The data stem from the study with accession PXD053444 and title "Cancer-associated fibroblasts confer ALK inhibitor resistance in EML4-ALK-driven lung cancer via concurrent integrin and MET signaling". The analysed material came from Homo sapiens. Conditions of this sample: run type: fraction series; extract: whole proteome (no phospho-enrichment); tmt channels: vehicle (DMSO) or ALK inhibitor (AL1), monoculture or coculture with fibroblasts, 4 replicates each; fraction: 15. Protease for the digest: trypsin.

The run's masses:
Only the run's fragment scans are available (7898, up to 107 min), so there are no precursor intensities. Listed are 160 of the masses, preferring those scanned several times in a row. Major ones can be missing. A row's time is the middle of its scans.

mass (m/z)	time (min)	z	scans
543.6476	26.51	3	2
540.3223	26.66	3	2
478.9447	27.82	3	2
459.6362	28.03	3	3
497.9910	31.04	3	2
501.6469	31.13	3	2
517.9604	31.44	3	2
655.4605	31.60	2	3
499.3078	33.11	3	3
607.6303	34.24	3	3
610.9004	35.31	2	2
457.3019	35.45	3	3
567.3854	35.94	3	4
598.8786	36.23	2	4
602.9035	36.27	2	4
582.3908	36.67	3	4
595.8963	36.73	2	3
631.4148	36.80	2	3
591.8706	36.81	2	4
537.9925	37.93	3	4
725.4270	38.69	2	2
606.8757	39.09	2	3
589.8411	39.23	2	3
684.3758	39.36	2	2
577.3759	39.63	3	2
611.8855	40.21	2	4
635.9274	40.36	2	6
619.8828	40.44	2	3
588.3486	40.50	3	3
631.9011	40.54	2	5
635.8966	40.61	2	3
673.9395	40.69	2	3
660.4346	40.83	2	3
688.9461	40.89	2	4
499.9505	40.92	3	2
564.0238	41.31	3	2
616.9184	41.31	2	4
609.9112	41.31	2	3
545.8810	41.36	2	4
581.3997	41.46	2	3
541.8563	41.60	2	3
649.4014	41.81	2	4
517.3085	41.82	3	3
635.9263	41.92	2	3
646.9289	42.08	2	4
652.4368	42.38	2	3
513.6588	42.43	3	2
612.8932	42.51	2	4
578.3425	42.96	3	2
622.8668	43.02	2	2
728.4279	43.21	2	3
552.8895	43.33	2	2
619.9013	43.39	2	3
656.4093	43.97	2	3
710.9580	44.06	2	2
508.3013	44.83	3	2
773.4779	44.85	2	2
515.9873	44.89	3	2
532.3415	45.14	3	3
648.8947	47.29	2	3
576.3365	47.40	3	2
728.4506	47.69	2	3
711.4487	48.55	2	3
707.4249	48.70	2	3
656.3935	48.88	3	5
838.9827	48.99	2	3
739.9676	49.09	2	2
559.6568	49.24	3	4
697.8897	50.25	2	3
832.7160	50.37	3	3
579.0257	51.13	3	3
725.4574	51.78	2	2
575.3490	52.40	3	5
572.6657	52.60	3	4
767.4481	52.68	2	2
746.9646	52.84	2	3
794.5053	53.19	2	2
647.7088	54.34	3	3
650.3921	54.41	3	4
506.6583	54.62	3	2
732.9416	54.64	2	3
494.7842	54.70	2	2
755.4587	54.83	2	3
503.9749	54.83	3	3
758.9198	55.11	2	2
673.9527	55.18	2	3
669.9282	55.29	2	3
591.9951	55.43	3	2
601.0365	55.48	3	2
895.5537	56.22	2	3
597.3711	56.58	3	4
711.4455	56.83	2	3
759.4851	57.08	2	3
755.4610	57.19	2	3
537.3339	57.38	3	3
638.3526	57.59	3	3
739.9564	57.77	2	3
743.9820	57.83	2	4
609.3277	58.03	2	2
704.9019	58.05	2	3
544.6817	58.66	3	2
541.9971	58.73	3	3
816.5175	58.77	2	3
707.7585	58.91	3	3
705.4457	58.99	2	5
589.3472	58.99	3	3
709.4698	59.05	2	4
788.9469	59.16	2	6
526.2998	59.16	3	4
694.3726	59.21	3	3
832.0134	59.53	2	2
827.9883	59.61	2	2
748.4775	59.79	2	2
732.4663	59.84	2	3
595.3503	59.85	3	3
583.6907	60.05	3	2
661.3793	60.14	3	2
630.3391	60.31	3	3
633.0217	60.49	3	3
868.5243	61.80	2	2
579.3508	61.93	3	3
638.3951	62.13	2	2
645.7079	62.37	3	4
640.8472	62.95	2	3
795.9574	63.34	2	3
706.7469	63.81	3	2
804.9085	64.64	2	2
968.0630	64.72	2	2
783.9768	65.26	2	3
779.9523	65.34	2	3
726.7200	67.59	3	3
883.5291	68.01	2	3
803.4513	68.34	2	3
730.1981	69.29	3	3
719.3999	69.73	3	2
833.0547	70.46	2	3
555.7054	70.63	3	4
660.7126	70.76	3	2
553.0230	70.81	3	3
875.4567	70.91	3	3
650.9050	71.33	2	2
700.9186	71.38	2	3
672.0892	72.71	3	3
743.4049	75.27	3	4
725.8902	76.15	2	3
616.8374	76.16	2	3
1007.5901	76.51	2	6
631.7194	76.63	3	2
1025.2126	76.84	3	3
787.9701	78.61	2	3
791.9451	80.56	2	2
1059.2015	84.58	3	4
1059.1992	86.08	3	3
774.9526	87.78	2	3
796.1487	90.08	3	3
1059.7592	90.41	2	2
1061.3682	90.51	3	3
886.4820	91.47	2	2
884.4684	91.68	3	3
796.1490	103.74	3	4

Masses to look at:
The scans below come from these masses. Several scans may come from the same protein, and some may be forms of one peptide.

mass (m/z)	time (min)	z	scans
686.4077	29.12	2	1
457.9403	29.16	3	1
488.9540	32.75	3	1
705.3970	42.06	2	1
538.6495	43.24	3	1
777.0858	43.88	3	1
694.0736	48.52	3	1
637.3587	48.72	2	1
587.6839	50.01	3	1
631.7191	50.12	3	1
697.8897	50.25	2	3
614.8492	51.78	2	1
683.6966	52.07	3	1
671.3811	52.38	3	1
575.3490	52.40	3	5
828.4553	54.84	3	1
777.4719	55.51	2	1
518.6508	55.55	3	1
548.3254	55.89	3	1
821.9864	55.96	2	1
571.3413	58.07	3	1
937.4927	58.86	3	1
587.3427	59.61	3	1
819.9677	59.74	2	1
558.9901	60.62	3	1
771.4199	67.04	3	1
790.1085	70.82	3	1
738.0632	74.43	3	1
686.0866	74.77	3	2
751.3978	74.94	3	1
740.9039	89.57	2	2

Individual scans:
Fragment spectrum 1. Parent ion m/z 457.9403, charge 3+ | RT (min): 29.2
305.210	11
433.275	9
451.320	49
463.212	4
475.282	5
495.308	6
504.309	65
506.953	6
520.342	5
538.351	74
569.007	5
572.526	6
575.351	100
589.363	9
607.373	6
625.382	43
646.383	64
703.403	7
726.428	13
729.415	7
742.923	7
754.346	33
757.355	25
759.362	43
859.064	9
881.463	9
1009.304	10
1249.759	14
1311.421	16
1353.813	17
Peak assignments:
m/z 451.32: y1 +K[TMTpro]
m/z 538.35: y2 +S
m/z 625.38: y3 +S
m/z 726.43: y4 +T
m/z 433.28: b2 +[TMTpro]-GA
m/z 504.31: b3 +A
m/z 575.35: b4 +A
m/z 646.38: b5 +A
m/z 520.34: y2-H2O
m/z 607.37: y3-H2O
m/z 729.42: b6-H2O
Candidate: [TMTpro]-GAAAATSSK[TMTpro]
Certainty: 99%

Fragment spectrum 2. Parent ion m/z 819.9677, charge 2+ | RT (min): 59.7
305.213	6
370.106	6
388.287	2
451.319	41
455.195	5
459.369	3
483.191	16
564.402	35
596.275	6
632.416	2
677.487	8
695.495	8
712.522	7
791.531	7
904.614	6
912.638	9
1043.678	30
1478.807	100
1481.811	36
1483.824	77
Peak assignments: no assignments
Candidate: no confident match

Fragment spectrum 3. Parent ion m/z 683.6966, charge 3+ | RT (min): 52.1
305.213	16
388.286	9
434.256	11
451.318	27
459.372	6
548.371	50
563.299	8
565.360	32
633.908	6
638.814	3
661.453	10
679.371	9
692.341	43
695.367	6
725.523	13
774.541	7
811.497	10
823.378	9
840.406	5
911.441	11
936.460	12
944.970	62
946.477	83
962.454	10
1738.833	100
Peak assignments:
m/z 451.32: y1 +K[TMTpro]
m/z 565.36: y2 +N
m/z 811.50: y4 +FV
m/z 679.37: y8^2
m/z 434.26: b1 +[TMTpro]-E
m/z 563.30: b2 +E
m/z 692.34: b3 +E
m/z 823.38: b4 +M
m/z 962.45: b5-NH3
m/z 305.21: intact tag
Candidate: [TMTpro]-EEEMRQMFVNK[TMTpro]
Certainty: 99%

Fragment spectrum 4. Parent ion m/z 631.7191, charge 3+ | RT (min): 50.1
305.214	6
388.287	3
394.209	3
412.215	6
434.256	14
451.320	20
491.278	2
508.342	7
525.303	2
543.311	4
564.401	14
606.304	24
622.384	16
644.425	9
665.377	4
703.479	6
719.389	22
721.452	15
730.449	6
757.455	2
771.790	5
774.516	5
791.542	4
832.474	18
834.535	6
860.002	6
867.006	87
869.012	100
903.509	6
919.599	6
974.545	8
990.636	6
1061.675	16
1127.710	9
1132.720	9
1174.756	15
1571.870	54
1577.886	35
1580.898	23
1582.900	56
Peak assignments:
m/z 451.32: y1 +K[TMTpro]
m/z 564.40: y2 +L
m/z 791.54: y4 +AR
m/z 919.60: y5 +Q
m/z 990.64: y6 +A
m/z 1061.68: y7 +A
m/z 1174.76: y8 +I
m/z 644.43: y9^2 +L
m/z 730.45: y11^2 +GD
m/z 434.26: b1 +[TMTpro]-E
m/z 491.28: b2 +G
m/z 606.30: b3 +D
m/z 719.39: b4 +L
m/z 832.47: b5 +I
m/z 903.51: b6 +A
m/z 974.55: b7 +A
m/z 665.38: b10^2 +QAR
m/z 703.48: y3-NH3
m/z 774.52: y4-NH3
m/z 305.21: intact tag
Candidate: [TMTpro]-EGDLIAAQARLK[TMTpro]
Certainty: 99%

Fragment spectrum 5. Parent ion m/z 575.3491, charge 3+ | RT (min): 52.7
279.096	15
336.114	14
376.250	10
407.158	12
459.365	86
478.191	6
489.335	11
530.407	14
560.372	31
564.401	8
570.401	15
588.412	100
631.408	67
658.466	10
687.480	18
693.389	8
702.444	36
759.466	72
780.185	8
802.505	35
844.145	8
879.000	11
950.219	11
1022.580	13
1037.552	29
Peak assignments:
m/z 1037.55: y5
m/z 489.34: b2 +[TMTpro]-LA
m/z 588.41: b3 +V
m/z 687.48: b4 +V
m/z 802.51: b5 +D
m/z 570.40: b3-H2O
Candidate: [TMTpro]-LAVVDEWRK[TMTpro]
Certainty: 85%

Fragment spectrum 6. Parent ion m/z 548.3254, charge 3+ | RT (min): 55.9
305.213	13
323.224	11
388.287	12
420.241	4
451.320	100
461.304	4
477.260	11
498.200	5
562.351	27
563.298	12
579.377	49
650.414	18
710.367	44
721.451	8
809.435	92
Peak assignments:
m/z 451.32: y1 +K[TMTpro]
m/z 579.38: y2 +Q
m/z 650.41: y3 +A
m/z 721.45: y4 +A
m/z 563.30: b2 +[TMTpro]-EE
m/z 710.37: b3 +F
m/z 809.44: b4 +V
m/z 562.35: y2-NH3
m/z 305.21: intact tag
Candidate: [TMTpro]-EEFVLAAQK[TMTpro]
Certainty: 99%

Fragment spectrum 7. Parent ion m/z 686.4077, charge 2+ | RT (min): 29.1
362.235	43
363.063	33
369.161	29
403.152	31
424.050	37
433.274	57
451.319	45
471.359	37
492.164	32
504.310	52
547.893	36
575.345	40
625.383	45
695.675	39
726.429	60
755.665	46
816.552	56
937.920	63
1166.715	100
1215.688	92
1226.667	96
The same neutral mass as scan 1, at another charge and at about the same time. Recurring here: that scan's b2, b3, b4, y1, y3 and y4.
Peak assignments:
m/z 451.32: y1 +K[TMTpro]
m/z 625.38: y3 +SS
m/z 726.43: y4 +T
m/z 362.24: b1 +[TMTpro]-G
m/z 433.27: b2 +A
m/z 504.31: b3 +A
m/z 575.35: b4 +A
Candidate: [TMTpro]-GAAAATSSK[TMTpro]
Certainty: 99%

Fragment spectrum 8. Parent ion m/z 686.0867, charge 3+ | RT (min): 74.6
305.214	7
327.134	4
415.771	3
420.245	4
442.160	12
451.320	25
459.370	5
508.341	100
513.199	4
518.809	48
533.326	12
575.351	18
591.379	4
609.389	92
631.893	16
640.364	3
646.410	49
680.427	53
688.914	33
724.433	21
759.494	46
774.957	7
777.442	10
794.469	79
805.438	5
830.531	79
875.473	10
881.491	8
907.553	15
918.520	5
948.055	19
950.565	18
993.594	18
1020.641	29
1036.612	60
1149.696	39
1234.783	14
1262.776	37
Peak assignments:
m/z 451.32: y1 +K[TMTpro]
m/z 508.34: y2 +G
m/z 609.39: y3 +T
m/z 680.43: y4 +A
m/z 794.47: y5 +N
m/z 907.55: y6 +L
m/z 1020.64: y7 +L
m/z 1036.61: b6
m/z 518.81: b6^2
m/z 1149.70: b7 +L
m/z 575.35: b7^2
m/z 1262.78: b8 +L
m/z 631.89: b8^2
m/z 688.91: b9^2 +N
m/z 724.43: b10^2 +A
m/z 774.96: b11^2 +T
m/z 591.38: y3-H2O
m/z 777.44: y5-NH3
m/z 1234.78: a8
m/z 305.21: intact tag
Candidate: [TMTpro]-RSFLLDLLNATGK[TMTpro]
Certainty: 99%

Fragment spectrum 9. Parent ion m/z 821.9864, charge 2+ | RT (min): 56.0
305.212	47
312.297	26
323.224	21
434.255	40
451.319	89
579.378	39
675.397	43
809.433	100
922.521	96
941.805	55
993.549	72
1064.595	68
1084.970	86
Same neutral mass as scan 6, at another charge and at about the same time. Shared peaks include that scan's b4, y1 and y2.
Peak assignments:
m/z 451.32: y1 +K[TMTpro]
m/z 579.38: y2 +Q
m/z 434.26: b1 +[TMTpro]-E
m/z 809.43: b4 +EFV
m/z 922.52: b5 +L
m/z 993.55: b6 +A
m/z 1064.60: b7 +A
m/z 305.21: intact tag
Candidate: [TMTpro]-EEFVLAAQK[TMTpro]
Certainty: 99%

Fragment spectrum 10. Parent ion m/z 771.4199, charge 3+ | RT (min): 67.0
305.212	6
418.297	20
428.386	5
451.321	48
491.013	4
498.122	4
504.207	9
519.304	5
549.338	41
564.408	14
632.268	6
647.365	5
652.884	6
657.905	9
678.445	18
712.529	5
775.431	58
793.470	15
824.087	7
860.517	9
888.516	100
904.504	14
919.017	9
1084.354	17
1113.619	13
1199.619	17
Peak assignments:
m/z 451.32: y1 +K[TMTpro]
m/z 564.41: y2 +L
m/z 678.45: y3 +N
m/z 793.47: y4 +D
m/z 1199.62: y7 +YDQ
m/z 418.30: b1 +[TMTpro]-L
m/z 549.34: b2 +M
m/z 775.43: b4 +PE
m/z 888.52: b5 +L
m/z 1113.62: b7 +PQ
m/z 904.50: y5-NH3
m/z 860.52: a5
m/z 504.21: internal-PQYD
m/z 632.27: internal-PQYDQ
m/z 305.21: intact tag
Candidate: [TMTpro]-LMPELPQYDQDNLK[TMTpro]
Certainty: 99%

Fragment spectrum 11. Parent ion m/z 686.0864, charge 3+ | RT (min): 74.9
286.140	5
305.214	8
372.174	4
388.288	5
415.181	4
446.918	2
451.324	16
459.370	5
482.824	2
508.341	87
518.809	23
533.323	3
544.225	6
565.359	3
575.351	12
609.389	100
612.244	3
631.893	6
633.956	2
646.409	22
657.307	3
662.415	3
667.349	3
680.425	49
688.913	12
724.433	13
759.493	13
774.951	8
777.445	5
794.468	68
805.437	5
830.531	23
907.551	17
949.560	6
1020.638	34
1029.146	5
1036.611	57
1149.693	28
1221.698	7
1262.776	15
The same precursor as scan 8 and at about the same time. The peaks in common include scan 8's b11^2, y1, y2, y3, y4, y5, y6 and y7.
Peak assignments:
m/z 451.32: y1 +K[TMTpro]
m/z 508.34: y2 +G
m/z 609.39: y3 +T
m/z 680.43: y4 +A
m/z 794.47: y5 +N
m/z 907.55: y6 +L
m/z 1020.64: y7 +L
m/z 1036.61: b6
m/z 518.81: b6^2
m/z 1149.69: b7 +L
m/z 575.35: b7^2
m/z 1262.78: b8 +L
m/z 631.89: b8^2
m/z 688.91: b9^2 +N
m/z 724.43: b10^2 +A
m/z 774.95: b11^2 +T
m/z 662.42: y4-H2O
m/z 777.45: y5-NH3
m/z 305.21: intact tag
Candidate: [TMTpro]-RSFLLDLLNATGK[TMTpro]
Certainty: 99%

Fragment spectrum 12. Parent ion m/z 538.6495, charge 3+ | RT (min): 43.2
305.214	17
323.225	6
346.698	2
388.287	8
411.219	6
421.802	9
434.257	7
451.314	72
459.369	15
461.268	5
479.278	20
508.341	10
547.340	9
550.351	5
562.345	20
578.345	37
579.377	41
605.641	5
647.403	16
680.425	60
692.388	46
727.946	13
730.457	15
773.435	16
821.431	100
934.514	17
Peak assignments:
m/z 579.38: y2 +QK[TMTpro]
m/z 680.43: y3 +T
m/z 479.28: b2 +[TMTpro]-SS
m/z 578.35: b3 +V
m/z 692.39: b4 +N
m/z 821.43: b5 +E
m/z 934.51: b6 +L
m/z 562.35: y2-NH3
m/z 461.27: b2-H2O
m/z 550.35: a3
m/z 305.21: intact tag
Candidate: [TMTpro]-SSVNELTQK[TMTpro]
Certainty: 99%

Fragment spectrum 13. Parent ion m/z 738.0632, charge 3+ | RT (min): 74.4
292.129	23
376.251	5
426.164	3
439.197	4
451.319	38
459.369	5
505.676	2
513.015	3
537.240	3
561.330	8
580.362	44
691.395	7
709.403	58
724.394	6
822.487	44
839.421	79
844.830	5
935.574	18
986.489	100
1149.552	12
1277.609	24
Peak assignments:
m/z 451.32: y1 +K[TMTpro]
m/z 580.36: y2 +E
m/z 709.40: y3 +E
m/z 822.49: y4 +L
m/z 935.57: y5 +L
m/z 376.25: b1 +[TMTpro]-A
m/z 561.33: b3 +AN
m/z 724.39: b4 +Y
m/z 839.42: b5 +D
m/z 986.49: b6 +F
m/z 1149.55: b7 +Y
m/z 1277.61: b8 +Q
m/z 691.40: y3-H2O
m/z 292.13: internal-YQ
m/z 426.16: internal-YDF
m/z 439.20: internal-FYQ
Candidate: [TMTpro]-AANYDFYQLLEEK[TMTpro]
Certainty: 99%

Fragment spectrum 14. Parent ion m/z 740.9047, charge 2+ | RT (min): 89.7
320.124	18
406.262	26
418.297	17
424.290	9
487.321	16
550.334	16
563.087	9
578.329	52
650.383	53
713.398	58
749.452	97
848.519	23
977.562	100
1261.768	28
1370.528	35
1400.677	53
Peak assignments:
m/z 320.12: y2 +DW
m/z 406.26: b1 +[TMTpro]-T
m/z 650.38: b3 +PF
m/z 749.45: b4 +V
m/z 848.52: b5 +V
m/z 977.56: b6 +E
Candidate: [TMTpro]-TPFVVEIADW
Certainty: 99%

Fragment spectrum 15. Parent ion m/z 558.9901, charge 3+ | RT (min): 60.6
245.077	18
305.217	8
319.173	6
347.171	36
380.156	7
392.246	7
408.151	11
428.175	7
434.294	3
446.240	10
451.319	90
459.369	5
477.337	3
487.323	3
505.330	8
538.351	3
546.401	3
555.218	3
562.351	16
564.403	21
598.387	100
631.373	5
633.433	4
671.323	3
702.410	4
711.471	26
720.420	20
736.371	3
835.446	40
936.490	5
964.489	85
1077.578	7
Peak assignments:
m/z 451.32: y1 +K[TMTpro]
m/z 598.39: y2 +F
m/z 711.47: y3 +L
m/z 392.25: b1 +[TMTpro]-S
m/z 505.33: b2 +L
m/z 562.35: b3 +G
m/z 720.42: b5 +SA
m/z 835.45: b6 +D
m/z 964.49: b7 +E
m/z 1077.58: b8 +L
m/z 434.29: y1-NH3
m/z 487.32: b2-H2O
m/z 631.37: b4-H2O
m/z 702.41: b5-H2O
m/z 477.34: a2
m/z 936.49: a7
m/z 245.08: internal-DE
m/z 305.22: intact tag
Candidate: [TMTpro]-SLGSADELFK[TMTpro]
Certainty: 99%

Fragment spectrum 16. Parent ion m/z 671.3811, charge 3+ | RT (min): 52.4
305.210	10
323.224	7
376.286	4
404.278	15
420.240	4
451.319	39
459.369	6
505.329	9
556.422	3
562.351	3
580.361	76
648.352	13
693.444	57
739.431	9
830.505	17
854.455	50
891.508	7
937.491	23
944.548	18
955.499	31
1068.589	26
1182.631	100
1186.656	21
Peak assignments:
m/z 451.32: y1 +K[TMTpro]
m/z 580.36: y2 +E
m/z 693.44: y3 +L
m/z 830.51: y4 +H
m/z 944.55: y5 +N
m/z 404.28: b1 +[TMTpro]-V
m/z 505.33: b2 +T
m/z 739.43: b4 +YA
m/z 854.46: b5 +D
m/z 955.50: b6 +T
m/z 1068.59: b7 +L
m/z 1182.63: b8 +N
m/z 562.35: y2-H2O
m/z 937.49: b6-H2O
m/z 376.29: a1
Candidate: [TMTpro]-VTYADTLNHLEK[TMTpro]
Certainty: 99%

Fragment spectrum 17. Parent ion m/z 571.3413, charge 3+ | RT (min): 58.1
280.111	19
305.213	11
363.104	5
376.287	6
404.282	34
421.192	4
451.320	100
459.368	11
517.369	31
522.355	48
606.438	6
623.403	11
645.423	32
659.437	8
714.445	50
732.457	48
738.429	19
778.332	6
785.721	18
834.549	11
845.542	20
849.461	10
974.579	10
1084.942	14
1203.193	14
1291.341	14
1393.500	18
Peak assignments:
m/z 451.32: y1 +K[TMTpro]
m/z 522.36: y2 +A
m/z 623.40: y3 +T
m/z 738.43: y4 +D
m/z 404.28: b1 +[TMTpro]-V
m/z 517.37: b2 +I
m/z 645.42: b3 +Q
m/z 732.46: b4 +S
m/z 845.54: b5 +L
m/z 974.58: b6 +E
m/z 849.46: y5-H2O
m/z 714.45: b4-H2O
m/z 376.29: a1
m/z 305.21: intact tag
Candidate: [TMTpro]-VIQSLEDTAK[TMTpro]
Certainty: 99%

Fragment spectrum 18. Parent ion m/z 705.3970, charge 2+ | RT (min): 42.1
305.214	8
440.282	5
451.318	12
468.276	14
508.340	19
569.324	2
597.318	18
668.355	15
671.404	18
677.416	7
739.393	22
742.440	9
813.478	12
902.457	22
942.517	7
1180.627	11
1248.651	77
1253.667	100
Peak assignments:
m/z 451.32: y1 +K[TMTpro]
m/z 508.34: y2 +G
m/z 671.40: y3 +Y
m/z 742.44: y4 +A
m/z 813.48: y5 +A
m/z 942.52: y6 +E
m/z 468.28: b1 +[TMTpro]-Y
m/z 597.32: b2 +E
m/z 668.36: b3 +A
m/z 739.39: b4 +A
m/z 902.46: b5 +Y
m/z 440.28: a1
m/z 569.32: a2
m/z 305.21: intact tag
Candidate: [TMTpro]-YEAAYGK[TMTpro]
Certainty: 99%

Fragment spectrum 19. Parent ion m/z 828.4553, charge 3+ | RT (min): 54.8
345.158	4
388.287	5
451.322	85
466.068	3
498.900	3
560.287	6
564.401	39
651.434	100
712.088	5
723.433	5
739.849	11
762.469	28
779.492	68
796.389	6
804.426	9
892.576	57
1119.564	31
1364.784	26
Peak assignments:
m/z 451.32: y1 +K[TMTpro]
m/z 564.40: y2 +I
m/z 651.43: y3 +S
m/z 779.49: y4 +Q
m/z 892.58: y5 +I
m/z 1364.78: y9
m/z 804.43: b5
m/z 1119.56: b8 +SID
m/z 560.29: b8^2
m/z 739.85: b11^2 +QC[Carbamidomethyl]A
m/z 796.39: b12^2 +L
m/z 762.47: y4-NH3
m/z 345.16: internal-C[Carbamidomethyl]AL
Candidate: [TMTpro]-GNRGDSIDQC[Carbamidomethyl]ALIQSIK[TMTpro]
Certainty: 99%

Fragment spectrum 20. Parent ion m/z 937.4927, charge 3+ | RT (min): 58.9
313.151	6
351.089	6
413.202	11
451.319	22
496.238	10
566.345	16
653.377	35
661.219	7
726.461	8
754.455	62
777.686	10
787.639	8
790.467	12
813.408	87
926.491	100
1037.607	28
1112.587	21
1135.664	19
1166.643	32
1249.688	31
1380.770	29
Peak assignments:
m/z 451.32: y1 +K[TMTpro]
m/z 566.35: y2 +D
m/z 653.38: y3 +S
m/z 813.41: y4 +C[Carbamidomethyl]
m/z 926.49: y5 +I
m/z 1112.59: y7 +SV
m/z 754.46: b7
m/z 1037.61: b10 +PSV
m/z 1166.64: b11 +E
m/z 1380.77: b13 +TL
m/z 1249.69: b12-H2O
m/z 726.46: a7
m/z 413.20: internal-PSVE
Candidate: NAIVRSLPSVETLGC[Carbamidomethyl]TSVIC[Carbamidomethyl]SDK[TMTpro]
Certainty: 90%

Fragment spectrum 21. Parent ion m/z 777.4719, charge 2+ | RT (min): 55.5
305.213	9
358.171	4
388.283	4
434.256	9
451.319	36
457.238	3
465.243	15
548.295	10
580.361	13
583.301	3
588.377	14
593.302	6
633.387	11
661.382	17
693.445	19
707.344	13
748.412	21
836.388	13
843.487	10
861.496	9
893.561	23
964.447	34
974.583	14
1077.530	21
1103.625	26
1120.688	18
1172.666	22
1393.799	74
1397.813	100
Peak assignments:
m/z 451.32: y1 +K[TMTpro]
m/z 580.36: y2 +E
m/z 693.45: y3 +L
m/z 893.56: y5 +SL
m/z 1120.69: y7 +NI
m/z 434.26: b1 +[TMTpro]-E
m/z 548.30: b2 +N
m/z 661.38: b3 +I
m/z 748.41: b4 +S
m/z 861.50: b5 +L
m/z 974.58: b6 +L
m/z 1103.63: b7 +E
m/z 843.49: b5-H2O
m/z 633.39: a3
m/z 305.21: intact tag
Candidate: [TMTpro]-ENISLLEK[TMTpro]
Certainty: 99%

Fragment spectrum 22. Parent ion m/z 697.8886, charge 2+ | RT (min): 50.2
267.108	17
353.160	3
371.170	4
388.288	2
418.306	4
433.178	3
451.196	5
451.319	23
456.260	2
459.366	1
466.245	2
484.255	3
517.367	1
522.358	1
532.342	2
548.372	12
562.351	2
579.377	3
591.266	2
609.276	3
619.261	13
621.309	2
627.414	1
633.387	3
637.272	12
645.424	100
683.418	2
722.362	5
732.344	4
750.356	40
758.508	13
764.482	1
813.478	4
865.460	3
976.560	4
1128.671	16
Peak assignments:
m/z 451.32: y1 +K[TMTpro]
m/z 548.37: y2 +P
m/z 645.42: y3 +P
m/z 758.51: y4 +L
m/z 1128.67: y7 +PSW
m/z 267.11: b2 +[Acetyl]-SH
m/z 451.20: b4 +PS
m/z 637.27: b5 +W
m/z 750.36: b6 +L
m/z 627.41: y3-H2O
m/z 433.18: b4-H2O
m/z 619.26: b5-H2O
m/z 732.34: b6-H2O
m/z 609.28: a5
m/z 722.36: a6
m/z 353.16: internal-PSW-H2O
m/z 371.17: internal-PSW
m/z 484.26: internal-PSWL
Candidate: [Acetyl]-SHPSWLPPK[TMTpro]
Certainty: 99%

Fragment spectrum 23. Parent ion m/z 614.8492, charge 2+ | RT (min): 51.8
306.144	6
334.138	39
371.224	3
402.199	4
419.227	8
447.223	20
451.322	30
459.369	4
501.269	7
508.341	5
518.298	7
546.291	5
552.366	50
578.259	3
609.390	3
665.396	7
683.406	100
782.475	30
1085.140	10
Peak assignments:
m/z 451.32: y1 +K[TMTpro]
m/z 552.37: y2 +T
m/z 683.41: y3 +M
m/z 782.48: y4 +V
m/z 334.14: b3 +FGE
m/z 447.22: b4 +L
m/z 546.29: b5 +V
m/z 665.40: y3-H2O
m/z 306.14: a3
m/z 419.23: a4
m/z 518.30: a5
Candidate: FGELVMTK[TMTpro]
Certainty: 99%

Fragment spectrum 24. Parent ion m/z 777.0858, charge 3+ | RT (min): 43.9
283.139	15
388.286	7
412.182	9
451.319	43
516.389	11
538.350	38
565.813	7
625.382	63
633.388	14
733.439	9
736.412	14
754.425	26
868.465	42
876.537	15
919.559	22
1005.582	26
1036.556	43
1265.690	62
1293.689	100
Peak assignments:
m/z 451.32: y1 +K[TMTpro]
m/z 538.35: y2 +S
m/z 625.38: y3 +S
m/z 754.43: y4 +E
m/z 868.47: y5 +N
m/z 1036.56: y7 +PA
m/z 565.81: b7^2
m/z 1293.69: b8 +Y
m/z 736.41: y4-H2O
m/z 1265.69: a8
m/z 283.14: internal-PAN
m/z 412.18: internal-PANE
Candidate: [TMTpro]-RMQALEPYPANESSK[TMTpro]
Certainty: 99%

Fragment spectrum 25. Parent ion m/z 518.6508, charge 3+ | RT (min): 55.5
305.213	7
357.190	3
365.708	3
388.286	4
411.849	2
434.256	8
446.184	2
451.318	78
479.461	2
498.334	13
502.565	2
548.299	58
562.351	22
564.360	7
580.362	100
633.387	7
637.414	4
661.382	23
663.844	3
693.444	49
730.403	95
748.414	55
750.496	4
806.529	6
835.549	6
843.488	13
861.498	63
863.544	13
The same neutral mass as scan 21, at another charge and at about the same time. The peaks in common include scan 21's b1, b2, b3, b4, b5, y1, y2 and y3.
Peak assignments:
m/z 451.32: y1 +K[TMTpro]
m/z 580.36: y2 +E
m/z 693.44: y3 +L
m/z 806.53: y4 +L
m/z 434.26: b1 +[TMTpro]-E
m/z 548.30: b2 +N
m/z 661.38: b3 +I
m/z 748.41: b4 +S
m/z 861.50: b5 +L
m/z 562.35: y2-H2O
m/z 730.40: b4-H2O
m/z 843.49: b5-H2O
m/z 633.39: a3
m/z 305.21: intact tag
Candidate: [TMTpro]-ENISLLEK[TMTpro]
Certainty: 99%

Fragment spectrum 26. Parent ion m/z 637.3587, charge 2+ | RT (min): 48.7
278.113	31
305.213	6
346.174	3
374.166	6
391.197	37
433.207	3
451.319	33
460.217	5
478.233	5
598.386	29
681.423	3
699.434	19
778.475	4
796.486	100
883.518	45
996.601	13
Peak assignments:
m/z 451.32: y1 +K[TMTpro]
m/z 598.39: y2 +F
m/z 699.43: y3 +T
m/z 796.49: y4 +P
m/z 883.52: y5 +S
m/z 996.60: y6 +L
m/z 278.11: b2 +NY
m/z 391.20: b3 +L
m/z 478.23: b4 +S
m/z 681.42: y3-H2O
m/z 778.48: y4-H2O
m/z 374.17: b3-NH3
m/z 460.22: b4-H2O
m/z 346.17: internal-PTF
m/z 433.21: internal-SPTF
m/z 305.21: intact tag
Candidate: NYLSPTFK[TMTpro]
Certainty: 99%

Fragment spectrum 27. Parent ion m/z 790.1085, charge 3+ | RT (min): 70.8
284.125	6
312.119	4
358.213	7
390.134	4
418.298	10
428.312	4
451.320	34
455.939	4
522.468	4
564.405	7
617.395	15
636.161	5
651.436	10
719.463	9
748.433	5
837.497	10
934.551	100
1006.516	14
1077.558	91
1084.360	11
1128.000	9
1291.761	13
Peak assignments:
m/z 451.32: y1 +K[TMTpro]
m/z 564.41: y2 +I
m/z 651.44: y3 +S
m/z 837.50: y5 +GE
m/z 934.55: y6 +P
m/z 1291.76: y9 +PLF
m/z 418.30: b1 +[TMTpro]-L
m/z 617.40: b3 +AQ
m/z 748.43: b4 +M
m/z 1006.52: b6 +EE
m/z 1077.56: b7 +A
m/z 284.13: internal-PGE
m/z 358.21: internal-PLF
m/z 390.13: internal-MEE
Candidate: [TMTpro]-LAQMEEAPLFPGESIK[TMTpro]
Certainty: 99%

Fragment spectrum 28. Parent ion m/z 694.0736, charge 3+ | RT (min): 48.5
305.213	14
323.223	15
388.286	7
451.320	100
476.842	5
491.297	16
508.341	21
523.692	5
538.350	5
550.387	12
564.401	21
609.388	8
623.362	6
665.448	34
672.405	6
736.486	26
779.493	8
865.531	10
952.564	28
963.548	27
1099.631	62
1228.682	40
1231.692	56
Peak assignments:
m/z 451.32: y1 +K[TMTpro]
m/z 564.40: y2 +L
m/z 665.45: y3 +T
m/z 736.49: y4 +A
m/z 865.53: y5 +E
m/z 952.56: y6 +S
m/z 1099.63: y7 +F
m/z 491.30: b3^2 +[TMTpro]-K[TMTpro]ED
m/z 305.21: intact tag
Candidate: [TMTpro]-K[TMTpro]EDFSEATLK[TMTpro]
Certainty: 99%

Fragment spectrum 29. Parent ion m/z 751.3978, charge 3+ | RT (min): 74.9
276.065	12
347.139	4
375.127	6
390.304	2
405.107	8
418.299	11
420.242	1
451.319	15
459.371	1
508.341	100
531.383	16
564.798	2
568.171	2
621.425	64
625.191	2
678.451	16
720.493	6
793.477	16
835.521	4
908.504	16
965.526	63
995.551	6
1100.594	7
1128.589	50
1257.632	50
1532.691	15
Peak assignments:
m/z 451.32: y1 +K[TMTpro]
m/z 508.34: y2 +G
m/z 621.43: y3 +L
m/z 720.49: y4 +V
m/z 835.52: y5 +D
m/z 995.55: y6 +C[Carbamidomethyl]
m/z 418.30: b1 +[TMTpro]-L
m/z 531.38: b2 +L
m/z 678.45: b3 +F
m/z 793.48: b4 +D
m/z 908.50: b5 +D
m/z 965.53: b6 +G
m/z 1128.59: b7 +Y
m/z 1257.63: b8 +E
m/z 1532.69: b10 +C[Carbamidomethyl]D
m/z 390.30: a1
m/z 1100.59: a7
m/z 276.07: internal-C[Carbamidomethyl]D
m/z 405.11: internal-EC[Carbamidomethyl]D
m/z 568.17: internal-YEC[Carbamidomethyl]D
Candidate: [TMTpro]-LLFDDGYEC[Carbamidomethyl]DVLGK[TMTpro]
Certainty: 99%

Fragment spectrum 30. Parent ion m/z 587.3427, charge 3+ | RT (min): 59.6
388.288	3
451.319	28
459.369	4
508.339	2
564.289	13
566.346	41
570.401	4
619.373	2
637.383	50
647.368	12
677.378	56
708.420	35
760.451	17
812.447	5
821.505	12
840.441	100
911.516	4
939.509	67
Peak assignments:
m/z 451.32: y1 +K[TMTpro]
m/z 566.35: y2 +D
m/z 637.38: y3 +A
m/z 708.42: y4 +A
m/z 821.51: y5 +L
m/z 564.29: b3 +[TMTpro]-SGD
m/z 677.38: b4 +L
m/z 840.44: b5 +Y
m/z 939.51: b6 +V
m/z 619.37: y3-H2O
m/z 647.37: y9-H2O^2
m/z 812.45: a5
m/z 911.52: a6
Candidate: [TMTpro]-SGDLYVLAADK[TMTpro]
Certainty: 99%

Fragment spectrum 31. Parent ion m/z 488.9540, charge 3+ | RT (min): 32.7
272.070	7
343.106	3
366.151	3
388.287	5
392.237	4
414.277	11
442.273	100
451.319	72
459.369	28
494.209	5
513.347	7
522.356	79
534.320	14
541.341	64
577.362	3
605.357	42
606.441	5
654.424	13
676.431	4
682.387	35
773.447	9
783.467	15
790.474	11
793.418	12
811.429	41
Peak assignments:
m/z 451.32: y1 +K[TMTpro]
m/z 522.36: y2 +A
m/z 682.39: y3 +C[Carbamidomethyl]
m/z 811.43: y4 +E
m/z 442.27: b1 +[TMTpro]-H
m/z 541.34: b2 +V
m/z 654.42: b3 +I
m/z 783.47: b4 +E
m/z 392.24: b4^2
m/z 793.42: y4-H2O
m/z 414.28: a1
m/z 513.35: a2
Candidate: [TMTpro]-HVIEC[Carbamidomethyl]AK[TMTpro]
Certainty: 99%

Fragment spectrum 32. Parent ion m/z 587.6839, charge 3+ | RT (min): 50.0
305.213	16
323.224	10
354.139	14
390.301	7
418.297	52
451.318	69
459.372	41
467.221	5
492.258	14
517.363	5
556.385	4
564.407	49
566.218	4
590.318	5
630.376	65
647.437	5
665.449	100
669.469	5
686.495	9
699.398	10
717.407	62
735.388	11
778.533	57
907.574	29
Peak assignments:
m/z 451.32: y1 +K[TMTpro]
m/z 564.41: y2 +L
m/z 665.45: y3 +T
m/z 778.53: y4 +I
m/z 907.57: y5 +E
m/z 418.30: b1 +[TMTpro]-I
m/z 630.38: b3 +PD
m/z 717.41: b4 +S
m/z 492.26: b6^2 +HE
m/z 647.44: y3-H2O
m/z 699.40: b4-H2O
m/z 590.32: b8-H2O^2
m/z 390.30: a1
m/z 354.14: internal-SHE
m/z 467.22: internal-SHEI
m/z 566.22: internal-PDSHE
m/z 305.21: intact tag
Candidate: [TMTpro]-IPDSHEITLK[TMTpro]
Certainty: 99%

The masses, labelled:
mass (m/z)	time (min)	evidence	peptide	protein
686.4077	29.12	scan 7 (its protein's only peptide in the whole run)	[TMTpro]-GAAAATSSK[TMTpro]	C19orf53 (rests on one peptide)
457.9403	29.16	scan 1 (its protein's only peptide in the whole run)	[TMTpro]-GAAAATSSK[TMTpro]	C19orf53 (rests on one peptide)
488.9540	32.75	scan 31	[TMTpro]-HVIEC[Carbamidomethyl]AK[TMTpro]	MSH2
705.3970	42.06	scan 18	[TMTpro]-YEAAYGK[TMTpro]	HADHA
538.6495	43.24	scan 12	[TMTpro]-SSVNELTQK[TMTpro]	EEA1
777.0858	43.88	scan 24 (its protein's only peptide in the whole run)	[TMTpro]-RMQALEPYPANESSK[TMTpro]	RNMT (rests on one peptide)
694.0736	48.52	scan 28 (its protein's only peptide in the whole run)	[TMTpro]-K[TMTpro]EDFSEATLK[TMTpro]	TP53I3 (rests on one peptide)
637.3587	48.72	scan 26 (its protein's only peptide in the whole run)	NYLSPTFK[TMTpro]	UGGT1 (or a close relative) (rests on one peptide)
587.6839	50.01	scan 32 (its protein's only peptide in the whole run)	[TMTpro]-IPDSHEITLK[TMTpro]	WDR70 (rests on one peptide)
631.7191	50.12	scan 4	[TMTpro]-EGDLIAAQARLK[TMTpro]	LMNA
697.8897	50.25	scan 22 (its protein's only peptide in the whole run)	[Acetyl]-SHPSWLPPK[TMTpro]	LPP (rests on one peptide)
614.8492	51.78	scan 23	FGELVMTK[TMTpro]	HADHA
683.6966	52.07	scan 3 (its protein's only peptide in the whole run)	[TMTpro]-EEEMRQMFVNK[TMTpro]	SEPTIN8 (rests on one peptide)
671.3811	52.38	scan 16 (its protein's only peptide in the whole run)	[TMTpro]-VTYADTLNHLEK[TMTpro]	NBAS (rests on one peptide)
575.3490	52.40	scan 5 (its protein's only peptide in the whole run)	[TMTpro]-LAVVDEWRK[TMTpro]	CMAS (rests on one peptide)
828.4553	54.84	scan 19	[TMTpro]-GNRGDSIDQC[Carbamidomethyl]ALIQSIK[TMTpro]	COL6A3
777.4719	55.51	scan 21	[TMTpro]-ENISLLEK[TMTpro]	EEA1
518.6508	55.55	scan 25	[TMTpro]-ENISLLEK[TMTpro]	EEA1
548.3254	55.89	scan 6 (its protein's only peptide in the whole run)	[TMTpro]-EEFVLAAQK[TMTpro]	SLC25A13 (rests on one peptide)
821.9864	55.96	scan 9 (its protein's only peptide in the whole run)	[TMTpro]-EEFVLAAQK[TMTpro]	SLC25A13 (rests on one peptide)
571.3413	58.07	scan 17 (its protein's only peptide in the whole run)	[TMTpro]-VIQSLEDTAK[TMTpro]	TBC1D9B (rests on one peptide)
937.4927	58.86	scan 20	NAIVRSLPSVETLGC[Carbamidomethyl]TSVIC[Carbamidomethyl]SDK[TMTpro]	ATP2A2 (or a close relative)
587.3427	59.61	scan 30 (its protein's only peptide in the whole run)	[TMTpro]-SGDLYVLAADK[TMTpro]	IARS2 (rests on one peptide)
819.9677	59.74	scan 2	unknown	-
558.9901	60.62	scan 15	[TMTpro]-SLGSADELFK[TMTpro]	EEA1
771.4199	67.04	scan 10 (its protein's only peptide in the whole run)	[TMTpro]-LMPELPQYDQDNLK[TMTpro]	LTN1 (rests on one peptide)
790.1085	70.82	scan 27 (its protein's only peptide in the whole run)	[TMTpro]-LAQMEEAPLFPGESIK[TMTpro]	MTMR1 (rests on one peptide)
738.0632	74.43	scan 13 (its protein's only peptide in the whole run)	[TMTpro]-AANYDFYQLLEEK[TMTpro]	SMG8 (rests on one peptide)
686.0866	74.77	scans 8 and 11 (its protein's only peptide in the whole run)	[TMTpro]-RSFLLDLLNATGK[TMTpro]	DDX3X (rests on one peptide)
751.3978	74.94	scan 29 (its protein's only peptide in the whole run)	[TMTpro]-LLFDDGYEC[Carbamidomethyl]DVLGK[TMTpro]	TP53BP1 (rests on one peptide)
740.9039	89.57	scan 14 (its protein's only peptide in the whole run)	[TMTpro]-TPFVVEIADW	PPIC (rests on one peptide)

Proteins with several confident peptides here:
- Scans 12, 15, 21 and 25: 3 peptides of Early endosome antigen 1 (EEA1, Q15075). These scans cover residues 49-58, 295-303 and 537-544 of its 1411 residues.
- Scans 18 and 23: 2 peptides of Trifunctional enzyme subunit alpha, mitochondrial (HADHA, P40939). These scans cover residues 327-334 and 736-742 of its 763 residues.